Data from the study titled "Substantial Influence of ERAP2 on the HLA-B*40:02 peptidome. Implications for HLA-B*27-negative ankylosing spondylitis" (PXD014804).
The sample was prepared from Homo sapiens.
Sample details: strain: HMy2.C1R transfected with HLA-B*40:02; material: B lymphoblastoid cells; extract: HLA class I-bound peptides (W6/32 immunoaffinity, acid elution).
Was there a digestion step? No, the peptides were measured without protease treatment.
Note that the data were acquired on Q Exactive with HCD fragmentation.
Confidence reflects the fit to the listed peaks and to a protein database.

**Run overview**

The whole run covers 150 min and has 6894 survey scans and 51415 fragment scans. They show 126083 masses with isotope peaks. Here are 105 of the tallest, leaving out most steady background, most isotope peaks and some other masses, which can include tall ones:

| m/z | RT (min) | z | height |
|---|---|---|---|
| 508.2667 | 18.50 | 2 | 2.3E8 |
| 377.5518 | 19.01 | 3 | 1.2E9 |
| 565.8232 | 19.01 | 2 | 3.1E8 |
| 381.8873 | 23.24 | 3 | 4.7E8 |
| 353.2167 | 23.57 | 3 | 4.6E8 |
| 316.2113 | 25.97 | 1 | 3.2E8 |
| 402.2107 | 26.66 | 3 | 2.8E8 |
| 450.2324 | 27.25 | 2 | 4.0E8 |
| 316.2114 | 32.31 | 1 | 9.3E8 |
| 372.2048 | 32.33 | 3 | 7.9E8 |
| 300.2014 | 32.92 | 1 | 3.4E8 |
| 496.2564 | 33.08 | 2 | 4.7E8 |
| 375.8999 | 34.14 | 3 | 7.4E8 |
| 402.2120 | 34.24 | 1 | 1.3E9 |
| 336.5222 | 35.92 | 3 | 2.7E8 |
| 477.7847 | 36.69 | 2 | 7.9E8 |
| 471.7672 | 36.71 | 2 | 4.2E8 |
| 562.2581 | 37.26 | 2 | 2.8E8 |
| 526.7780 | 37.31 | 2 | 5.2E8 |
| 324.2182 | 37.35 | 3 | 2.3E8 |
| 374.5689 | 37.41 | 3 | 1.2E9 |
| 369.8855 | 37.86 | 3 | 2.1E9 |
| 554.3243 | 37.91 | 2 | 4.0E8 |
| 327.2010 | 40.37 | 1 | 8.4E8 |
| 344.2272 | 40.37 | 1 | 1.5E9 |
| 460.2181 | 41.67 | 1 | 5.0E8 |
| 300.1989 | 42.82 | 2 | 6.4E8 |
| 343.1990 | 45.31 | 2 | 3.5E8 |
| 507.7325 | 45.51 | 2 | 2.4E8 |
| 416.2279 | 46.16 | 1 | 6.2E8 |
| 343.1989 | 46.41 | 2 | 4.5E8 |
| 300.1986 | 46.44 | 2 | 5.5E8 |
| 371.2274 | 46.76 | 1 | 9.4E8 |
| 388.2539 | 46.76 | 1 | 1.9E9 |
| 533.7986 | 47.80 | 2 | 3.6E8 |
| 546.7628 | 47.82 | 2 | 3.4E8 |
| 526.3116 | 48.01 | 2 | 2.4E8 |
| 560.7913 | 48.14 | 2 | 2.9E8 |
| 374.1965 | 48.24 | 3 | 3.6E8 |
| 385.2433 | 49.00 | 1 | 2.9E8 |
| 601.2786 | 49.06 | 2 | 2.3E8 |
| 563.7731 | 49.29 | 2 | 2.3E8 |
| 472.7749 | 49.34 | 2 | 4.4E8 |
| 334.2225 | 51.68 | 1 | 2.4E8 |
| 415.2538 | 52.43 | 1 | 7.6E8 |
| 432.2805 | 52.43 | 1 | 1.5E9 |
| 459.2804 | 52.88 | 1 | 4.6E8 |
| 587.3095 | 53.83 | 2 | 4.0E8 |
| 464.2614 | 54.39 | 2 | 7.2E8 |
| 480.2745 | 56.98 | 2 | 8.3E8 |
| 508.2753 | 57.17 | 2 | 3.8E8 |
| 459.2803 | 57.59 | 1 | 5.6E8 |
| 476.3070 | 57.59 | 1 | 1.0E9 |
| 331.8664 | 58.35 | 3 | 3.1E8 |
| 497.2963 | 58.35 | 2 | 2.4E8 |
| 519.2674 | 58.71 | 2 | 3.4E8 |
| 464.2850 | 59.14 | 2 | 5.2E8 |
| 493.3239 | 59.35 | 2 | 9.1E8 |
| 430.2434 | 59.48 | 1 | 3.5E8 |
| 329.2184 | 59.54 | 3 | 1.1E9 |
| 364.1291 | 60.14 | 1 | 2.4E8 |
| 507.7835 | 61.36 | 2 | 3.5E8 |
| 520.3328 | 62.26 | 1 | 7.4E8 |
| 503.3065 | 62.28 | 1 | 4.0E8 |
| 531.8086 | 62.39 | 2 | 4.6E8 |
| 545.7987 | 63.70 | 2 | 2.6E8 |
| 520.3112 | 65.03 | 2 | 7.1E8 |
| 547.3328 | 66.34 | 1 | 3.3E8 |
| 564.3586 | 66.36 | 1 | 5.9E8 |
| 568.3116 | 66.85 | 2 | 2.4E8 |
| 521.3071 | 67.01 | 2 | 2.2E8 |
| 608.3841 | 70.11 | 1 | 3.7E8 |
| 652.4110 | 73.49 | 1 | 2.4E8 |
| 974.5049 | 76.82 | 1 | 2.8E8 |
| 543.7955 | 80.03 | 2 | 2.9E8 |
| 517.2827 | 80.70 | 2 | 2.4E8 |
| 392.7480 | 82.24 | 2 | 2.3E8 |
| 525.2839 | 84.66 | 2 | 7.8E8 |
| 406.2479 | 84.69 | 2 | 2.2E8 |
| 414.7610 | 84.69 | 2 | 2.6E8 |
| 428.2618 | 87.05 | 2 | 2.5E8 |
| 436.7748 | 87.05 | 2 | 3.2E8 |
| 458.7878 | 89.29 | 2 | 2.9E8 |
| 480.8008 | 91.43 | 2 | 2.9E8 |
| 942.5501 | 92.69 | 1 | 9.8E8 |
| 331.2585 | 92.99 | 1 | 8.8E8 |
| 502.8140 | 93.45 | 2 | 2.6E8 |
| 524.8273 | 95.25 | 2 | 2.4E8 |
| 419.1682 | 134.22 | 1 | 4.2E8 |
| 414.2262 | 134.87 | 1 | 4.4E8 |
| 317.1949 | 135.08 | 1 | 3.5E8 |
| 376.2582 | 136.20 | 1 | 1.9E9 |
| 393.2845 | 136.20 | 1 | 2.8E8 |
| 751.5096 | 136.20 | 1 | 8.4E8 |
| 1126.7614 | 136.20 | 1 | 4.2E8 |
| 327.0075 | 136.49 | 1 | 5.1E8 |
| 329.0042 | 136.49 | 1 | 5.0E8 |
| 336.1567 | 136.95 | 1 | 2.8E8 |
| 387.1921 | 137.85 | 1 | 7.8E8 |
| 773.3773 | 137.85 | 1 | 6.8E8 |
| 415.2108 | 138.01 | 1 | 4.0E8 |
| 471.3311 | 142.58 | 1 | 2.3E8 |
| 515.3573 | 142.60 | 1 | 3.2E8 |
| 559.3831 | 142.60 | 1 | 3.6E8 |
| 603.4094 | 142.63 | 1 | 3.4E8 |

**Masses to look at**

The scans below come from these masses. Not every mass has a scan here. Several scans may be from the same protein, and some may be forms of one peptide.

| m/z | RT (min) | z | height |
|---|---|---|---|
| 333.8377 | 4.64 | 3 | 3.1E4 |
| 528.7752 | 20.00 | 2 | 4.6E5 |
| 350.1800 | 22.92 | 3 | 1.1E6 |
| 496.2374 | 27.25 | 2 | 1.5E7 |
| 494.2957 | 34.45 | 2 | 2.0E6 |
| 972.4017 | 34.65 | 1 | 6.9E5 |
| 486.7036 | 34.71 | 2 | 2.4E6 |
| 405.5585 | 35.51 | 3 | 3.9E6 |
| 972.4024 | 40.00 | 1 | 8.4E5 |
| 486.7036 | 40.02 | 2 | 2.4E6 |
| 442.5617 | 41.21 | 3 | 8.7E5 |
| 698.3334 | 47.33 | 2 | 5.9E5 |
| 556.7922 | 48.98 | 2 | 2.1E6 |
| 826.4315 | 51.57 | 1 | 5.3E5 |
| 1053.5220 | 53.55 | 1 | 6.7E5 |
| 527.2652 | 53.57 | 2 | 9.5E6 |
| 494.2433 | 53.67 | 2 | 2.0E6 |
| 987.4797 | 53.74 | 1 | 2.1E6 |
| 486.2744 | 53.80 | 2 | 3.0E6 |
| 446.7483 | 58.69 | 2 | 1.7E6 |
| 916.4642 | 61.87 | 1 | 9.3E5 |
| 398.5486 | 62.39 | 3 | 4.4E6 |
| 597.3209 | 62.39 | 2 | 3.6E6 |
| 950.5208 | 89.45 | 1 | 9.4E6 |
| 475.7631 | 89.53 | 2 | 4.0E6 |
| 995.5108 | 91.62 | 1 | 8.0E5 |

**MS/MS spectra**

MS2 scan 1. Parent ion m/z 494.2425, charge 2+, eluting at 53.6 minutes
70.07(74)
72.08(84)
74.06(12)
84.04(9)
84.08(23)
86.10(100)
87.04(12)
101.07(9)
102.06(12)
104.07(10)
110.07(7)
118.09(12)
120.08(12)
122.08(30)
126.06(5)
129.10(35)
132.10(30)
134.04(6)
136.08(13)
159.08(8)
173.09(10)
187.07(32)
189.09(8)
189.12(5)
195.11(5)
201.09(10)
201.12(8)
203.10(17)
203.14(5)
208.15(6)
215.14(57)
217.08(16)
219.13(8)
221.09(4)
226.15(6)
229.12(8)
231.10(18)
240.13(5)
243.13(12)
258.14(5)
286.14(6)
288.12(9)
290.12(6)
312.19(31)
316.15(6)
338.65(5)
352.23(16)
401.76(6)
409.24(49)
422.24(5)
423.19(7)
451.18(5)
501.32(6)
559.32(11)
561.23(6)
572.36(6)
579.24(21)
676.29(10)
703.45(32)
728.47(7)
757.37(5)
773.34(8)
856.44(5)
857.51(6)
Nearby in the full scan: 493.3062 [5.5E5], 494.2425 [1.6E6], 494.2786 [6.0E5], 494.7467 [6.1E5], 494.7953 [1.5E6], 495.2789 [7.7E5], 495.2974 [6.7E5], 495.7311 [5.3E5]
Peak annotations:
118.09 → y1 +V
215.14 → y2 +P
312.19 → y3 +P
409.24 → y4 +P
231.10 → b2 +TE
288.12 → b3 +G
451.18 → b4 +Y
579.24 → b5 +Q
676.29 → b6 +P
773.34 → b7 +P
561.23 → b5-H2O
74.06 → a1
203.10 → a2
423.19 → a4
159.08 → int. EG-CO
187.07 → int. EG
195.11 → int. PP
221.09 → int. GY
70.07 → imm(P)
72.08 → imm(V)
84.04 → imm(E-H2O)
101.07 → imm(Q)
102.06 → imm(E)
136.08 → imm(Y)
Candidates:
1) TEGYQPPPV: 0.99

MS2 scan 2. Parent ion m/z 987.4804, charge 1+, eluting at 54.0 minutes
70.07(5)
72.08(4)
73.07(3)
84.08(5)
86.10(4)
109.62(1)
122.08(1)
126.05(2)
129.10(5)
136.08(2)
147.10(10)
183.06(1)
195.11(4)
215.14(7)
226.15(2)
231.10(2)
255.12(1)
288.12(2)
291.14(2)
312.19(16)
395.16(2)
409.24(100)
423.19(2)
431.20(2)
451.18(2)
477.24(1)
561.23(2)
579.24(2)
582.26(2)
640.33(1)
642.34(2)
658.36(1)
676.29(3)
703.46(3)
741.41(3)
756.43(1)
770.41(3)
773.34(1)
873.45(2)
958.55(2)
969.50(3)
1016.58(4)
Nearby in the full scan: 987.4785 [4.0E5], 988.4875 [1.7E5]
Same neutral mass as scan 1, in a different charge state and at about the same time. Shared peaks include scan 1's b3, b4, b5, b6, b7, y2, y3 and y4.
Peak annotations:
215.14 → y2 +PV
312.19 → y3 +P
409.24 → y4 +P
231.10 → b2 +TE
288.12 → b3 +G
451.18 → b4 +Y
579.24 → b5 +Q
676.29 → b6 +P
773.34 → b7 +P
561.23 → b5-H2O
423.19 → a4
195.11 → int. PP
70.07 → imm(P)
72.08 → imm(V)
136.08 → imm(Y)
Candidates:
1) TEGYQPPPV: 0.99

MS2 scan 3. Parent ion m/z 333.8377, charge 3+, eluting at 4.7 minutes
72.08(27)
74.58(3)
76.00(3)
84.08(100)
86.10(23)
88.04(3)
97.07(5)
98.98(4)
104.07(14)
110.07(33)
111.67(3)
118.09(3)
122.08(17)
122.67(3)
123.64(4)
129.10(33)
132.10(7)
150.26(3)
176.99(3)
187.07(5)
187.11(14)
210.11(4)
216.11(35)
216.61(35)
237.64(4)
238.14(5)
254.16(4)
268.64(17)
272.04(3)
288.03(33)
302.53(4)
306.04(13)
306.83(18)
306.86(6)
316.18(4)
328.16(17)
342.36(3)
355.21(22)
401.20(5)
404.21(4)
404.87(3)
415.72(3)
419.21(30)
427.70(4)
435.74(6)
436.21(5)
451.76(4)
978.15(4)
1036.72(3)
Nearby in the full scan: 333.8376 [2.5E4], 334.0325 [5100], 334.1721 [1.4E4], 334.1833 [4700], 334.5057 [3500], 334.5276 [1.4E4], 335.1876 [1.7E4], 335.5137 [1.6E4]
Peak annotations: -
Candidates: no peptide assigned

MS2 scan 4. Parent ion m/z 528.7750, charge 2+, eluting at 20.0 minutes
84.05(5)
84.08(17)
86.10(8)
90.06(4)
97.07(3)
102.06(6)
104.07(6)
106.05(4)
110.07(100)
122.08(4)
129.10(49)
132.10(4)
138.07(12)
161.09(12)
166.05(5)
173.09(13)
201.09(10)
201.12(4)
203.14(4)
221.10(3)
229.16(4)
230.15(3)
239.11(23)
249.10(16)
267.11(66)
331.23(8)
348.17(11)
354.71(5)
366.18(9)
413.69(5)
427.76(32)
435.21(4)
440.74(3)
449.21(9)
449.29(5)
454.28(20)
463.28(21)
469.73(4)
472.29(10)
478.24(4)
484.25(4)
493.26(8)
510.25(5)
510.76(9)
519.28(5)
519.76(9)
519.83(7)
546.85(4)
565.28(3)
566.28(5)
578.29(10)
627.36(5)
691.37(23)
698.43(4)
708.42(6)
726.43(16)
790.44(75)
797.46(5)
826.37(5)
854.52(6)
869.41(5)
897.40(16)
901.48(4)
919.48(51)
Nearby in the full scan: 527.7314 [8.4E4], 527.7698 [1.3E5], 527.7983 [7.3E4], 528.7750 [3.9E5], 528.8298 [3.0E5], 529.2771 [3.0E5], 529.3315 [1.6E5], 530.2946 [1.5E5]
Peak annotations:
90.06 → y1 +A
578.29 → y6
691.37 → y7 +L
790.44 → y8 +V
919.48 → y9 +E
267.11 → b2 +HE
366.18 → b3 +V
440.74 → b8++
484.25 → b9++ +S
901.48 → y9-H2O
249.10 → b2-H2O
348.17 → b3-H2O
239.11 → a2
84.05 → imm(E-H2O)
86.10 → imm(L/I)
102.06 → imm(E)
110.07 → imm(H)
Candidates:
1) HEVLTRGSSA: 0.99

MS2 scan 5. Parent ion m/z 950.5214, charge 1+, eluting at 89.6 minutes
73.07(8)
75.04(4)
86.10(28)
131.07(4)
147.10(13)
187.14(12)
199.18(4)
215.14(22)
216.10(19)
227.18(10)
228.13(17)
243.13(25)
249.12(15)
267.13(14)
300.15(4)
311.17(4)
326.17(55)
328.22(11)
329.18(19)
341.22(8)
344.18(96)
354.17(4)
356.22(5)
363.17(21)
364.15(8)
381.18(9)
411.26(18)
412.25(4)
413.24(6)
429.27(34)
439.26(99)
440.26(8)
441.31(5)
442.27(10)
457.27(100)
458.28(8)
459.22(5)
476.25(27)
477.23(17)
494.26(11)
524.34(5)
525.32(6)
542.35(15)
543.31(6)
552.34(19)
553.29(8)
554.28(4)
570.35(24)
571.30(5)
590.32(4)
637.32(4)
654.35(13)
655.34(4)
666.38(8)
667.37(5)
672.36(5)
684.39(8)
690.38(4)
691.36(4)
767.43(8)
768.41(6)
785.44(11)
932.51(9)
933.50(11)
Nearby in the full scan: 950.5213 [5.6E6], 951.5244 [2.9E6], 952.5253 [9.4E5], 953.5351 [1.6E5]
Peak annotations:
267.13 → y2 +TF
381.18 → y3 +N
494.26 → y4 +I
243.13 → b2 +IE
344.18 → b3 +T
457.27 → b4 +I
570.35 → b5 +I
684.39 → b6 +N
785.44 → b7 +T
249.12 → y2-H2O
363.17 → y3-H2O
476.25 → y4-H2O
477.23 → y4-NH3
590.32 → y5-NH3
690.38 → y6-H2O
691.36 → y6-NH3
439.26 → b4-H2O
552.34 → b5-H2O
666.38 → b6-H2O
667.37 → b6-NH3
767.43 → b7-H2O
768.41 → b7-NH3
215.14 → a2
429.27 → a4
542.35 → a5
932.51 → precursor-H2O
933.50 → precursor-NH3
199.18 → int. II-CO
216.10 → int. NT
227.18 → int. II
228.13 → int. IN
311.17 → int. INT-H2O
328.22 → int. TII
329.18 → int. INT
341.22 → int. IIN
442.27 → int. TIIN
86.10 → imm(L/I)
Candidates:
1) IETIINTF: 0.99

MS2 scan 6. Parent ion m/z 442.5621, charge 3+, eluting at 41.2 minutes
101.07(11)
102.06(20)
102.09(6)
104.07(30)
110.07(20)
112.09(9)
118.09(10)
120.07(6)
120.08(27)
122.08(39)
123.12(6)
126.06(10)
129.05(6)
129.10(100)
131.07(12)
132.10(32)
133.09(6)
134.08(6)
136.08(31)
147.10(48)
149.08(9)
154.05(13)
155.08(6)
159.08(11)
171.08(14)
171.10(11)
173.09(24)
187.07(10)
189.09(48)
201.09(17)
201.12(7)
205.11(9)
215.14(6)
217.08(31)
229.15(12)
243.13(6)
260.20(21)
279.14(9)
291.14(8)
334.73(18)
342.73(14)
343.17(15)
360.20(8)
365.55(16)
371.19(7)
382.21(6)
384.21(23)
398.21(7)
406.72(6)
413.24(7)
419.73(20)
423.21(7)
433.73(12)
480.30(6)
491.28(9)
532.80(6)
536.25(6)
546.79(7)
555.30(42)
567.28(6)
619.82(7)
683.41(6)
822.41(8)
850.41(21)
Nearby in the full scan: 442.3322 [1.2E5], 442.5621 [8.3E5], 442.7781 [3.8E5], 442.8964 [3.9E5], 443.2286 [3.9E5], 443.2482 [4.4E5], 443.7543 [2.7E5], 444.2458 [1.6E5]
Peak annotations:
132.10 → y1 +L
260.20 → y2 +K
555.30 → y9++
619.82 → y10++ +E
217.08 → b2 +SE
536.25 → b4 +YR
215.14 → y4-NH3++
546.79 → y9-NH3++
189.09 → a2
101.07 → imm(Q)
102.06 → imm(E)
112.09 → imm(R-NH3)
136.08 → imm(Y)
Candidates:
1) SEYRSEQSVKL: 0.99

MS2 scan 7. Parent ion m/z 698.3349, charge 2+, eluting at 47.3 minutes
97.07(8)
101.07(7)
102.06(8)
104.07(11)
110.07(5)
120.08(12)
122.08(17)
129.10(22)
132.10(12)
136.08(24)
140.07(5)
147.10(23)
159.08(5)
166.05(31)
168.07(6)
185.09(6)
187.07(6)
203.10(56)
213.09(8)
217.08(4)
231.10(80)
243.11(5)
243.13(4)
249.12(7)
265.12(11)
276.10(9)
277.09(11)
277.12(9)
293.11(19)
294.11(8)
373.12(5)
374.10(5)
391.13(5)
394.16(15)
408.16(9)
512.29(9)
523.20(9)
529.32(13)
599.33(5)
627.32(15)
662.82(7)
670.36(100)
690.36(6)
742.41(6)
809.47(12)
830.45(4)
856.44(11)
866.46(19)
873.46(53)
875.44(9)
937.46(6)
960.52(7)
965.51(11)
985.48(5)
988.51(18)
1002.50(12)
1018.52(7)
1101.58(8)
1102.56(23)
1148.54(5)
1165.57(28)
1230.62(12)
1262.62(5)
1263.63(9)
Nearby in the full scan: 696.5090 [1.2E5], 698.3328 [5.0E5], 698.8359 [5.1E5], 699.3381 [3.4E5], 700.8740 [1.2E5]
Peak annotations:
166.05 → y1 +M(ox)
294.11 → y2 +Q
408.16 → y3 +N
873.46 → y7
1002.50 → y8 +E
1165.57 → y9 +Y
231.10 → b2 +TE
394.16 → b3 +Y
523.20 → b4 +E
988.51 → b8
1102.56 → b9 +N
1230.62 → b10 +Q
276.10 → y2-H2O
277.09 → y2-NH3
391.13 → y3-NH3
809.47 → y7-CH4SO
856.44 → y7-NH3
985.48 → y8-NH3
1101.58 → y9-CH4SO
1148.54 → y9-NH3
213.09 → b2-H2O
203.10 → a2
960.52 → a8
243.11 → int. NQ
265.12 → int. EY-CO
293.11 → int. EY
101.07 → imm(Q)
102.06 → imm(E)
136.08 → imm(Y)
Candidates:
1) TEYEPRVINQM(ox): 0.99

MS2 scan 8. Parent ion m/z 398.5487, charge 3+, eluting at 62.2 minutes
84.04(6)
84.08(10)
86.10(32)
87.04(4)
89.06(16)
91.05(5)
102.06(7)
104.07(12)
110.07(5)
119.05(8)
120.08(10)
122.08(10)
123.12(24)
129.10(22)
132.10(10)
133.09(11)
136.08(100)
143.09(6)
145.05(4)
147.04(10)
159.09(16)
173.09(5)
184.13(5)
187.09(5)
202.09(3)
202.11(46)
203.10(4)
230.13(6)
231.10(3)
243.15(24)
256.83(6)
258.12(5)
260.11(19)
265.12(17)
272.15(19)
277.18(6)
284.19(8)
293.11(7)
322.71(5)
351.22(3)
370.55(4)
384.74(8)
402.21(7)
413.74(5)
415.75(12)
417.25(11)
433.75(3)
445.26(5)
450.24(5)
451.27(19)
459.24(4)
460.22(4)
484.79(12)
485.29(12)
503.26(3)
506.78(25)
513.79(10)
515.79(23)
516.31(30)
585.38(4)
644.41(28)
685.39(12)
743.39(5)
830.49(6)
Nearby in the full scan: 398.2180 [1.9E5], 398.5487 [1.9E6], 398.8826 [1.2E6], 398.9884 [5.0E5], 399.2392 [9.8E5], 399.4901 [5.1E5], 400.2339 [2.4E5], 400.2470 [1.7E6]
Peak annotations:
132.10 → y1 +L
417.25 → y3 +RE
516.31 → y4 +V
644.41 → y5 +K
322.71 → y5++
830.49 → y6 +W
415.75 → y6++
451.27 → y7++ +A
515.79 → y8++ +E
293.11 → b2 +YE
506.78 → y8-H2O++
265.12 → a2
230.13 → int. AW-CO
258.12 → int. AW
485.29 → int. AWKV
84.04 → imm(E-H2O)
84.08 → imm(K-NH3)
86.10 → imm(L/I)
102.06 → imm(E)
136.08 → imm(Y)
159.09 → imm(W)
Candidates:
1) YEAWKVREL: 0.99

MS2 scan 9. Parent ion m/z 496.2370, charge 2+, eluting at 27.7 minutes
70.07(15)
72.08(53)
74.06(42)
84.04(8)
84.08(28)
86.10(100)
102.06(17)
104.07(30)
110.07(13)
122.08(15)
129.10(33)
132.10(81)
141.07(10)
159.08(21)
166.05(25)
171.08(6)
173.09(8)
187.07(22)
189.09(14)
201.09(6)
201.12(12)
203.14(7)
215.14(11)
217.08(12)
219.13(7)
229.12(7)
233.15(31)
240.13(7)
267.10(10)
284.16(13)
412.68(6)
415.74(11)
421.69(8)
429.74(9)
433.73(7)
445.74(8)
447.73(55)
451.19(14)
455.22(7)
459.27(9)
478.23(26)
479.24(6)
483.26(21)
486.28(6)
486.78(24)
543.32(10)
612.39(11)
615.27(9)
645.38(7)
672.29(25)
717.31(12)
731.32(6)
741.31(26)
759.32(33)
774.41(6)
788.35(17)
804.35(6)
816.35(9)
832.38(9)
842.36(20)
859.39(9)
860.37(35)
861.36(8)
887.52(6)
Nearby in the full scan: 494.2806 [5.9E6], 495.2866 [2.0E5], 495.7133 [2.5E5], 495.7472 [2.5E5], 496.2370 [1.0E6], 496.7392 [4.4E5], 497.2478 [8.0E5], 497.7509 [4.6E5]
Peak annotations:
132.10 → y1 +L
233.15 → y2 +T
229.12 → b2 +VE
615.27 → b5 +RDD
672.29 → b6 +G
759.32 → b7 +S
860.37 → b8 +T
215.14 → y2-H2O
741.31 → b7-H2O
842.36 → b8-H2O
421.69 → b8-H2O++
201.12 → a2
832.38 → a8
72.08 → imm(V)
74.06 → imm(T)
84.04 → imm(E-H2O)
86.10 → imm(L/I)
102.06 → imm(E)
Candidates:
1) VERDDGSTL: 0.99

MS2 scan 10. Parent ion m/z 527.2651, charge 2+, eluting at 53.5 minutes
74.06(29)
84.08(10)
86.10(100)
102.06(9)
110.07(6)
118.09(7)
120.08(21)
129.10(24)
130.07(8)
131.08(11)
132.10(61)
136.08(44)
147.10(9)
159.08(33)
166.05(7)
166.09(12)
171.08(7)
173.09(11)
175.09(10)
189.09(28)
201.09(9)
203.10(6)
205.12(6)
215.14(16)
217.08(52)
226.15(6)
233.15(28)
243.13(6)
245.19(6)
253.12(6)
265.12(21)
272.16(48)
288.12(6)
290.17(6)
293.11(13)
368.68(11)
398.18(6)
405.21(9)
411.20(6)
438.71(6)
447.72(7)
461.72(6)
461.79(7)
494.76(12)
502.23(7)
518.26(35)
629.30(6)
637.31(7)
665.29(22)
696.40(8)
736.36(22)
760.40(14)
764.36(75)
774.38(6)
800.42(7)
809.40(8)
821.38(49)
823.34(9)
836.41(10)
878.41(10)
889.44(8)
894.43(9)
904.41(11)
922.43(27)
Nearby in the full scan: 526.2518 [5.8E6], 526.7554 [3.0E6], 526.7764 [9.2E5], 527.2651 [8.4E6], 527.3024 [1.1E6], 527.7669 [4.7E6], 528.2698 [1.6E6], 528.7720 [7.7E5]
Peak annotations:
132.10 → y1 +L
233.15 → y2 +T
290.17 → y3 +G
502.23 → b4
665.29 → b5 +Y
764.36 → b6 +V
821.38 → b7 +G
411.20 → b7++
922.43 → b8 +T
461.72 → b8++
215.14 → y2-H2O
272.16 → y3-H2O
904.41 → b8-H2O
74.06 → a1
203.10 → a2
736.36 → a6
894.43 → a8
518.26 → precursor-H2O++
131.08 → int. GT-CO
159.08 → int. GT
86.10 → imm(L/I)
102.06 → imm(E)
136.08 → imm(Y)
Candidates:
1) TERDYVGTL: 0.99

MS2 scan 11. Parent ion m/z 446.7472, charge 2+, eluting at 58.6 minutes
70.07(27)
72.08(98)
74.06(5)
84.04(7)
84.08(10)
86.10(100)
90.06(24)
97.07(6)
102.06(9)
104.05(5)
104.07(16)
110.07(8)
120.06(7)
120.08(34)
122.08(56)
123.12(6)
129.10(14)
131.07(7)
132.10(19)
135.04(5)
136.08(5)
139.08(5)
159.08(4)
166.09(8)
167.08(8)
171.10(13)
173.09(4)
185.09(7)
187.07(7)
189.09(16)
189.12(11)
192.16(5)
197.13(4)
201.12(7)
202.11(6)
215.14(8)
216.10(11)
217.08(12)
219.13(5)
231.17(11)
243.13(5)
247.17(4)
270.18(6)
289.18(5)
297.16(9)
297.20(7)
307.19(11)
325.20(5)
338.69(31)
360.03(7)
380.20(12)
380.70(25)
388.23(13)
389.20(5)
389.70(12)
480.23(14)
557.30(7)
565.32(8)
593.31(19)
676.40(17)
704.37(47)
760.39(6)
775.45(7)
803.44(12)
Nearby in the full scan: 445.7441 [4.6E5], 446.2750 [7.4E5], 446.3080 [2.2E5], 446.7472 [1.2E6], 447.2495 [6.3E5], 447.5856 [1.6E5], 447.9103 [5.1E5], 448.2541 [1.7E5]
Peak annotations:
90.06 → y1 +A
189.12 → y2 +V
217.08 → b2 +SE
557.30 → b5 +LRA
704.37 → b6 +F
803.44 → b7 +V
189.09 → a2
775.45 → a7
215.14 → int. EL-CO
243.13 → int. EL
72.08 → imm(V)
84.04 → imm(E-H2O)
86.10 → imm(L/I)
102.06 → imm(E)
120.08 → imm(F)
Candidates:
1) SELRAFVA: 0.95

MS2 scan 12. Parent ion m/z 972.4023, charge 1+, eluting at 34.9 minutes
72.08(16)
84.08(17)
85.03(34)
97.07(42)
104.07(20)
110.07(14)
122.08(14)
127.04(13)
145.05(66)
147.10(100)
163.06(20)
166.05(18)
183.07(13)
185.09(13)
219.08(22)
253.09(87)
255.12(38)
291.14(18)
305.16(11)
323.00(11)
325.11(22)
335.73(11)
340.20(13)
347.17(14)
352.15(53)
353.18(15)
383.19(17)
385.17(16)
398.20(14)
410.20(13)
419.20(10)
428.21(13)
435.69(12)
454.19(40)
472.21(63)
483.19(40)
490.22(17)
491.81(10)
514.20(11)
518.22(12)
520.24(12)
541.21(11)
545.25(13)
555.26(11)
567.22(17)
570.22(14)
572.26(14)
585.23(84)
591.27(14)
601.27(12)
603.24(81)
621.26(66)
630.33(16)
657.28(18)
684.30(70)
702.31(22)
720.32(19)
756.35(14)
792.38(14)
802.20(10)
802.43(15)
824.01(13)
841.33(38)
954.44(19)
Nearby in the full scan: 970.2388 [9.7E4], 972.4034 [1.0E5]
Peak annotations:
166.05 → y1 +M(ox)
253.09 → y2 +S
352.15 → y3 +V
483.19 → y4 +M
570.22 → y5 +S
490.22 → b5
621.26 → b6 +M
720.32 → b7 +V
419.20 → y4-CH4SO
385.17 → b4-H2O
472.21 → b5-H2O
603.24 → b6-H2O
702.31 → b7-H2O
72.08 → imm(V)
Candidates:
1) AETTSMVSM(ox): 0.99

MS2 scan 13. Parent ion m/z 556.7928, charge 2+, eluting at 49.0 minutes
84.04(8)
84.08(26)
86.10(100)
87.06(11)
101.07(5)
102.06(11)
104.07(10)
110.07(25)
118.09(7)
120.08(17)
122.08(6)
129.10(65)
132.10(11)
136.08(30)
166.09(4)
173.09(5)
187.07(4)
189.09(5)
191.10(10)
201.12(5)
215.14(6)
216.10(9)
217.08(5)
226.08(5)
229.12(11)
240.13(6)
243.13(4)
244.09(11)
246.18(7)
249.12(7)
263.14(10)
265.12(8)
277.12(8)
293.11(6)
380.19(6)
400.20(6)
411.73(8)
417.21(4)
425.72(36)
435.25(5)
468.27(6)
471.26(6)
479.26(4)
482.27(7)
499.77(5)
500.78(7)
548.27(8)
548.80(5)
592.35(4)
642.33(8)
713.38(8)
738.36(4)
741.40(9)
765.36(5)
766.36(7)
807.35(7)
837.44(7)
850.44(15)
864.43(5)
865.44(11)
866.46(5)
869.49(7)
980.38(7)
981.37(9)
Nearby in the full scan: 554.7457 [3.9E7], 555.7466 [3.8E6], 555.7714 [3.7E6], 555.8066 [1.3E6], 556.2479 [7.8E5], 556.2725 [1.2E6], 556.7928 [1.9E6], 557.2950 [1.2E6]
Peak annotations:
263.14 → y2 +IM
400.20 → y3 +H
642.33 → y5 +IE
741.40 → y6 +V
869.49 → y7 +K
435.25 → y7++
499.77 → y8++ +E
244.09 → b2 +NE
471.26 → b4 +KV
713.38 → b6 +IE
850.44 → b7 +H
425.72 → b7++
482.27 → b8++ +I
226.08 → b2-H2O
417.21 → b7-NH3++
87.06 → a1
216.10 → a2
380.19 → int. IEH
479.26 → int. VIEH
84.04 → imm(E-H2O)
84.08 → imm(K-NH3)
86.10 → imm(L/I)
102.06 → imm(E)
110.07 → imm(H)
Candidates:
1) NEKVIEHIM: 0.99

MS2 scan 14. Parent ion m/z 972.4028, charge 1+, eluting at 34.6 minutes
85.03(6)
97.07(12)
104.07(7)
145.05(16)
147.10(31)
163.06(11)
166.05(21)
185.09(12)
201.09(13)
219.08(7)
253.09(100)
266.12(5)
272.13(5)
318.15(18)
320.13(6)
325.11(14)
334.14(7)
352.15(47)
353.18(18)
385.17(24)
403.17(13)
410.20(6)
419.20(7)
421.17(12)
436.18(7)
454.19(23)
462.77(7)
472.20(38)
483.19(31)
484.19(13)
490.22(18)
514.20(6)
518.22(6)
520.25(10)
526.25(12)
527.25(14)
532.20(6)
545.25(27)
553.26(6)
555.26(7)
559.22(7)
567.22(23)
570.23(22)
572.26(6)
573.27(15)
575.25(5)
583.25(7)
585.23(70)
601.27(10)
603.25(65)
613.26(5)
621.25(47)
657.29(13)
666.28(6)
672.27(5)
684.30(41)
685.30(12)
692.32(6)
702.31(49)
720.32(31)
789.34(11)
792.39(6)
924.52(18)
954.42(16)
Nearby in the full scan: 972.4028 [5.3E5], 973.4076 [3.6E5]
Same precursor as scan 12 and at about the same time. Shared peaks include scan 12's b5, b6, b7, y1, y2, y3, y4 and y5.
Peak annotations:
166.05 → y1 +M(ox)
253.09 → y2 +S
352.15 → y3 +V
483.19 → y4 +M
570.23 → y5 +S
201.09 → b2 +AE
490.22 → b5 +TTS
621.25 → b6 +M
720.32 → b7 +V
334.14 → y3-H2O
419.20 → y4-CH4SO
385.17 → b4-H2O
472.20 → b5-H2O
603.25 → b6-H2O
702.31 → b7-H2O
789.34 → b8-H2O
692.32 → a7
318.15 → int. SMV
320.13 → int. TSM
421.17 → int. TTSM
Candidates:
1) AETTSMVSM(ox): 0.99

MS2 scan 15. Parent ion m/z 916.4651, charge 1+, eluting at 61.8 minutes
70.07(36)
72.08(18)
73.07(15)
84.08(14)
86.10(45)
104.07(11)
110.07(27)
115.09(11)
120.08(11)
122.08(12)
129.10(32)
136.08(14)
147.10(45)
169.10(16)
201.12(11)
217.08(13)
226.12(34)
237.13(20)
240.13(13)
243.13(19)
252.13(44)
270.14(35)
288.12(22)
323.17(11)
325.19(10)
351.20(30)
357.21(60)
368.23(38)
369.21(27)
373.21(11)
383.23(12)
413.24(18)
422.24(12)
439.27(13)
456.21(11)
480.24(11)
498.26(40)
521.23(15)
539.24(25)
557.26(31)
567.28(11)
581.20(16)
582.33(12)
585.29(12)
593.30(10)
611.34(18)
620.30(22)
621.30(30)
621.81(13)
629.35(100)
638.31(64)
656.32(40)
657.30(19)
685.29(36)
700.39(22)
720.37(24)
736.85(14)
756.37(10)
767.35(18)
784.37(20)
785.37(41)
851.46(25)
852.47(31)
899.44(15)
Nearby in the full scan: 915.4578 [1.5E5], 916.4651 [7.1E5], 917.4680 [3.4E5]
Peak annotations:
629.35 → y6
700.39 → y7 +A
217.08 → b2 +SE
288.12 → b3 +A
456.21 → b5 +PA
557.26 → b6 +T
656.32 → b7 +V
785.37 → b8 +E
243.13 → y2-H2O
611.34 → y6-H2O
539.24 → b6-H2O
638.31 → b7-H2O
767.35 → b8-H2O
240.13 → int. APA
252.13 → int. PAT-H2O
270.14 → int. PAT
369.21 → int. PATV
498.26 → int. PATVE
70.07 → imm(P)
72.08 → imm(V)
86.10 → imm(L/I)
Candidates:
1) SEAPATVEL: 0.99

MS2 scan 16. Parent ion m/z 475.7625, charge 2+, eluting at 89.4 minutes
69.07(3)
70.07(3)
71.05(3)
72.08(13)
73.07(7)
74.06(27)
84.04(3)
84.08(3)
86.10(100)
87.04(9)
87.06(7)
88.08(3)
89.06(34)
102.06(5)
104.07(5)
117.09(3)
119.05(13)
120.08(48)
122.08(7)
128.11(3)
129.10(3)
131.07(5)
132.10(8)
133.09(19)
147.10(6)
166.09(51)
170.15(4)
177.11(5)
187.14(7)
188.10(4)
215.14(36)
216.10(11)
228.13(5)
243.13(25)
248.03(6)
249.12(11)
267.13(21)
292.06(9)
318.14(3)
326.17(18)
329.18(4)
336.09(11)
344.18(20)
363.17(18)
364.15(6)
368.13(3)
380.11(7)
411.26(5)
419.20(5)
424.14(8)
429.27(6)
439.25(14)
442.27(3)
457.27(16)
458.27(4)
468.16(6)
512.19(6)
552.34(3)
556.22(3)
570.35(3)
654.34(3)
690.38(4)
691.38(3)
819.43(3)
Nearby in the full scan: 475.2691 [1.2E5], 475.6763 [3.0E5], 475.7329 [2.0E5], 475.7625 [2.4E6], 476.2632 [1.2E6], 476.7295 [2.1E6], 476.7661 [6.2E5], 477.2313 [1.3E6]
Same neutral mass as scan 5, in a different charge state and at about the same time. The peaks in common include scan 5's b2, b3, b4, b5 and y2.
Peak annotations:
166.09 → y1 +F
267.13 → y2 +T
243.13 → b2 +IE
344.18 → b3 +T
457.27 → b4 +I
570.35 → b5 +I
249.12 → y2-H2O
363.17 → y3-H2O
364.15 → y3-NH3
690.38 → y6-H2O
819.43 → y7-H2O
326.17 → b3-H2O
439.25 → b4-H2O
552.34 → b5-H2O
215.14 → a2
429.27 → a4
188.10 → int. NT-CO
216.10 → int. NT
228.13 → int. IN
329.18 → int. INT
442.27 → int. TIIN
74.06 → imm(T)
84.04 → imm(E-H2O)
86.10 → imm(L/I)
87.06 → imm(N)
102.06 → imm(E)
120.08 → imm(F)
Candidates:
1) IETIINTF: 0.99

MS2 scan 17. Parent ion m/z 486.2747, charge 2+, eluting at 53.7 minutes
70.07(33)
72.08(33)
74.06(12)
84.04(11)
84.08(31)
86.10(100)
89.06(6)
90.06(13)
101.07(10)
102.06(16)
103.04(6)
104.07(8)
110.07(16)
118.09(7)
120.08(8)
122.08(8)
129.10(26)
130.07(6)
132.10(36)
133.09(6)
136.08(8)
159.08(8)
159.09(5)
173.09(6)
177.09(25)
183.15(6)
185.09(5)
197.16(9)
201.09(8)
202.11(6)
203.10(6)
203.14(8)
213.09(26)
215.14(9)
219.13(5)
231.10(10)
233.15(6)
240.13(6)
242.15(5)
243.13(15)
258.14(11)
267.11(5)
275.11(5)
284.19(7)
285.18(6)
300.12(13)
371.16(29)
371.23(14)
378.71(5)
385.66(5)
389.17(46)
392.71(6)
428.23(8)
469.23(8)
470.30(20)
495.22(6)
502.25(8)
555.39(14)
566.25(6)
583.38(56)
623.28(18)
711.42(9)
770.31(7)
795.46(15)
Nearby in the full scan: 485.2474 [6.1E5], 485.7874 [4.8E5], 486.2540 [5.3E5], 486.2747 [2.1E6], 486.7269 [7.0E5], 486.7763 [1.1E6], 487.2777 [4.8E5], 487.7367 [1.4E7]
Peak annotations:
90.06 → y1 +A
177.09 → y2 +S
389.17 → y4 +PD
502.25 → y5 +I
258.14 → b2 +KE
371.23 → b3 +L
470.30 → b4 +V
583.38 → b5 +I
795.46 → b7 +PD
159.08 → y2-H2O
371.16 → y4-H2O
240.13 → b2-H2O
555.39 → a5
185.09 → int. PD-CO
213.09 → int. PD
215.14 → int. EL-CO
243.13 → int. EL
300.12 → int. PDS
70.07 → imm(P)
72.08 → imm(V)
84.04 → imm(E-H2O)
84.08 → imm(K-NH3)
86.10 → imm(L/I)
102.06 → imm(E)
Candidates:
1) KELVIPDSA: 0.99

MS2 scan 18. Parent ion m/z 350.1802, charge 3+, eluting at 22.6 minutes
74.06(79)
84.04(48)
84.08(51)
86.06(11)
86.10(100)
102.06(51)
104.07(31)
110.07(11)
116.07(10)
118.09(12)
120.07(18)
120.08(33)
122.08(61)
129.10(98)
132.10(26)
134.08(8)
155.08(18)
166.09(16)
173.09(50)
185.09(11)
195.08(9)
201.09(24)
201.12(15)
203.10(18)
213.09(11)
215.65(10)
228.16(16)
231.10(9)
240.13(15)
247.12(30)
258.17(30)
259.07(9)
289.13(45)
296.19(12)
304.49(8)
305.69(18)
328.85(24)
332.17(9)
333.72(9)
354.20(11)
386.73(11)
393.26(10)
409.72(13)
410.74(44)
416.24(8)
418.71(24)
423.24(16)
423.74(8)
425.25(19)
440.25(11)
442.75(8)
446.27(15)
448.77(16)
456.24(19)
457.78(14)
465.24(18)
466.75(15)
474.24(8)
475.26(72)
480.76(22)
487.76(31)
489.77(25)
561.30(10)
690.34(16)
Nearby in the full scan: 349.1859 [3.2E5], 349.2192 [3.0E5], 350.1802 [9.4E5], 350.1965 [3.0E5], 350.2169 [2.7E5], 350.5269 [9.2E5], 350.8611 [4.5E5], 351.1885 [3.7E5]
Peak annotations:
132.10 → y1 +L
446.27 → y4 +SAR
561.30 → y5 +D
690.34 → y6 +E
409.72 → y7++ +K
474.24 → y8++ +E
231.10 → b2 +TE
465.24 → y8-H2O++
213.09 → b2-H2O
74.06 → a1
203.10 → a2
84.04 → imm(E-H2O)
84.08 → imm(K-NH3)
86.10 → imm(L/I)
102.06 → imm(E)
Candidates:
1) TEKEDSARL: 0.99

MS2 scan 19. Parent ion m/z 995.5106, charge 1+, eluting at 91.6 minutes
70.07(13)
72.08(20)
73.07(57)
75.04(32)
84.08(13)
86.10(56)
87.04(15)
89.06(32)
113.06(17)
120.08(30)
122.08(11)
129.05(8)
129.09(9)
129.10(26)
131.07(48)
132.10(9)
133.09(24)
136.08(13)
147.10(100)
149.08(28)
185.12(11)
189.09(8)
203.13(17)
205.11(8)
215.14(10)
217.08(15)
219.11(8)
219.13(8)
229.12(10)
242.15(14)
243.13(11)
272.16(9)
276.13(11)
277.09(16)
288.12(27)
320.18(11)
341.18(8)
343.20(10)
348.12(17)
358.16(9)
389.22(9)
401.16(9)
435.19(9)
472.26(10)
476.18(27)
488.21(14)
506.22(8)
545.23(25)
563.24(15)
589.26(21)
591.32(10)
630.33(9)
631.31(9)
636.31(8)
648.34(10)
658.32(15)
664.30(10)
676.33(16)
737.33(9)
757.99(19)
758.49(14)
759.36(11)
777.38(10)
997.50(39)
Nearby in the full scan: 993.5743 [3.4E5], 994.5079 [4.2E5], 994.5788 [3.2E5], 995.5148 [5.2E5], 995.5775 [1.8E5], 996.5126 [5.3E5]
Peak annotations:
132.10 → y1 +L
219.13 → y2 +S
320.18 → y3 +T
217.08 → b2 +SE
288.12 → b3 +A
435.19 → b4 +F
506.22 → b5 +A
563.24 → b6 +G
676.33 → b7 +L
777.38 → b8 +T
488.21 → b5-H2O
545.23 → b6-H2O
658.32 → b7-H2O
759.36 → b8-H2O
189.09 → a2
242.15 → int. AGL
272.16 → int. GLT
276.13 → int. FAG
343.20 → int. AGLT
389.22 → int. FAGL
86.10 → imm(L/I)
120.08 → imm(F)
Candidates:
1) SEAFAGLTSL: 0.90

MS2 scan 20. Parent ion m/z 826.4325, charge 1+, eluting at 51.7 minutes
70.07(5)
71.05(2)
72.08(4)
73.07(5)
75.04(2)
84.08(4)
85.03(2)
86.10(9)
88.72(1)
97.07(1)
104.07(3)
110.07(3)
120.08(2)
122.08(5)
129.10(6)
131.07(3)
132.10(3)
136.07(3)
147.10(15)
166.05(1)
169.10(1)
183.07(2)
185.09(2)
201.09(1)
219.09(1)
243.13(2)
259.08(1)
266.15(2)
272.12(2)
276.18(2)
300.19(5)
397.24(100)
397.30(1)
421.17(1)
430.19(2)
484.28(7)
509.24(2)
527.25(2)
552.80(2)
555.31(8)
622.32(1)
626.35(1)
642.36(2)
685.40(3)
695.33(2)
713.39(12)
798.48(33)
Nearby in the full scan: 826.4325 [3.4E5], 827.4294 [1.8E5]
Peak annotations:
132.10 → y1 +L
300.19 → y3 +PA
397.24 → y4 +P
484.28 → y5 +S
555.31 → y6 +A
626.35 → y7 +A
201.09 → b2 +AE
272.12 → b3 +A
430.19 → b5 +AS
527.25 → b6 +P
695.33 → b8 +PA
509.24 → b6-H2O
169.10 → int. PA
185.09 → int. SP
266.15 → int. PPA
70.07 → imm(P)
86.10 → imm(L/I)
Candidates:
1) AEAASPPAL: 0.99

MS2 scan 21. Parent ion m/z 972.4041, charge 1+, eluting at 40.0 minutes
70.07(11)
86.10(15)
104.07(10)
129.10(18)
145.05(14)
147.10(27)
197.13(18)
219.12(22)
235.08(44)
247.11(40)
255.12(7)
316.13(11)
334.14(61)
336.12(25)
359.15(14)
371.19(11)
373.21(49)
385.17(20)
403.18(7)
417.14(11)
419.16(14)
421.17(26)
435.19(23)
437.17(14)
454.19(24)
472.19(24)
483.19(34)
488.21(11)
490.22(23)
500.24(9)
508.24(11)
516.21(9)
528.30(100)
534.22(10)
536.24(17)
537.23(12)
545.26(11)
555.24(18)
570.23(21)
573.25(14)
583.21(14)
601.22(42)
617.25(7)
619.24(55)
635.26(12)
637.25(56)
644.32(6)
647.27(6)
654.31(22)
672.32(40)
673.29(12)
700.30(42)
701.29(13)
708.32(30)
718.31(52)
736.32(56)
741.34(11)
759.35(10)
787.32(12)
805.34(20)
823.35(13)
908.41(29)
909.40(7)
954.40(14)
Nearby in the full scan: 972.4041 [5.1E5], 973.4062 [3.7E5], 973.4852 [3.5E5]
The same precursor as scan 14, but 5 min later. A modification may sit on another residue here, which would move the fragments between the two sites. Recurring here: that scan's b5, y4 and y5.
Peak annotations:
483.19 → y4
570.23 → y5 +S
403.18 → b4
490.22 → b5 +S
637.25 → b6 +M(ox)
736.32 → b7 +V
823.35 → b8 +S
385.17 → b4-H2O
573.25 → b6-CH4SO
619.24 → b6-H2O
672.32 → b7-CH4SO
718.31 → b7-H2O
759.35 → b8-CH4SO
805.34 → b8-H2O
708.32 → a7
954.40 → precursor-H2O
316.13 → int. SM(ox)V-H2O
334.14 → int. SM(ox)V
336.12 → int. TSM(ox)
421.17 → int. SM(ox)VS
437.17 → int. TTSM(ox)
Candidates:
1) AETTSM(ox)VSM: 0.99

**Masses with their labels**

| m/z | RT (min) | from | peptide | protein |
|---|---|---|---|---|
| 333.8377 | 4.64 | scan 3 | not assigned | - |
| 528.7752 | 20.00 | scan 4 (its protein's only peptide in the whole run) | HEVLTRGSSA | ZFYVE19 (rests on one peptide) |
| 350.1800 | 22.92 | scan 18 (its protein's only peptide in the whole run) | TEKEDSARL | KAT6B (rests on one peptide) |
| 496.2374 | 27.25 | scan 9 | VERDDGSTL | ACTL6A |
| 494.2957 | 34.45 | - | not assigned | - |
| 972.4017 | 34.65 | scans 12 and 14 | AETTSMVSM(ox) | PDCD10 |
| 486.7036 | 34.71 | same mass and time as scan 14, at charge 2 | AETTSMVSM(ox) | PDCD10 |
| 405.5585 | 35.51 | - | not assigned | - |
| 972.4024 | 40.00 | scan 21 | AETTSM(ox)VSM | PDCD10 |
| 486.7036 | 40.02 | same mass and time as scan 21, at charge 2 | AETTSM(ox)VSM | PDCD10 |
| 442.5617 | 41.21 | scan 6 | SEYRSEQSVKL | ZER1 |
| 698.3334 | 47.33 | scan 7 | TEYEPRVINQM(ox) | TAF9B (or a close relative) |
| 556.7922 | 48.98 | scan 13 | NEKVIEHIM | S100A9 |
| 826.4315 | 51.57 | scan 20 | AEAASPPAL | RNFT2 |
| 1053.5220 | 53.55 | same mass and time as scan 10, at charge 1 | TERDYVGTL | PREX1 (or a close relative) |
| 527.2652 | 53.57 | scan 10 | TERDYVGTL | PREX1 (or a close relative) |
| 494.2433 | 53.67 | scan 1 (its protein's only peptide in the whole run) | TEGYQPPPV | Putative synaptogyrin-2 like protein (A8MWL6) (or a close relative) (rests on one peptide) |
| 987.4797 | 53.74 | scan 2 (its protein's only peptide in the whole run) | TEGYQPPPV | Putative synaptogyrin-2 like protein (A8MWL6) (or a close relative) (rests on one peptide) |
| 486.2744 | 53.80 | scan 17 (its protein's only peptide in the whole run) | KELVIPDSA | RGL1 (rests on one peptide) |
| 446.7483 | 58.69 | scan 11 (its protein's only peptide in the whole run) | SELRAFVA | DCLRE1B (rests on one peptide) |
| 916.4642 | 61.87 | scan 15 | SEAPATVEL | E2F7 |
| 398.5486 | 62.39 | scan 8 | YEAWKVREL | MFAP1 |
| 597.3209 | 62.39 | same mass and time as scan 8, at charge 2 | YEAWKVREL | MFAP1 |
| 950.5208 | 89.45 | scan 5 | IETIINTF | S100A9 |
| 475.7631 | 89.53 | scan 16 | IETIINTF | S100A9 |
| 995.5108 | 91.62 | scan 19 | SEAFAGLTSL | LRIG2 |

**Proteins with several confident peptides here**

- Scans 5, 13 and 16: 2 peptides of Protein S100-A9 (S100A9, P06702). These scans cover residues 12-19 and 55-63 of its 114 residues.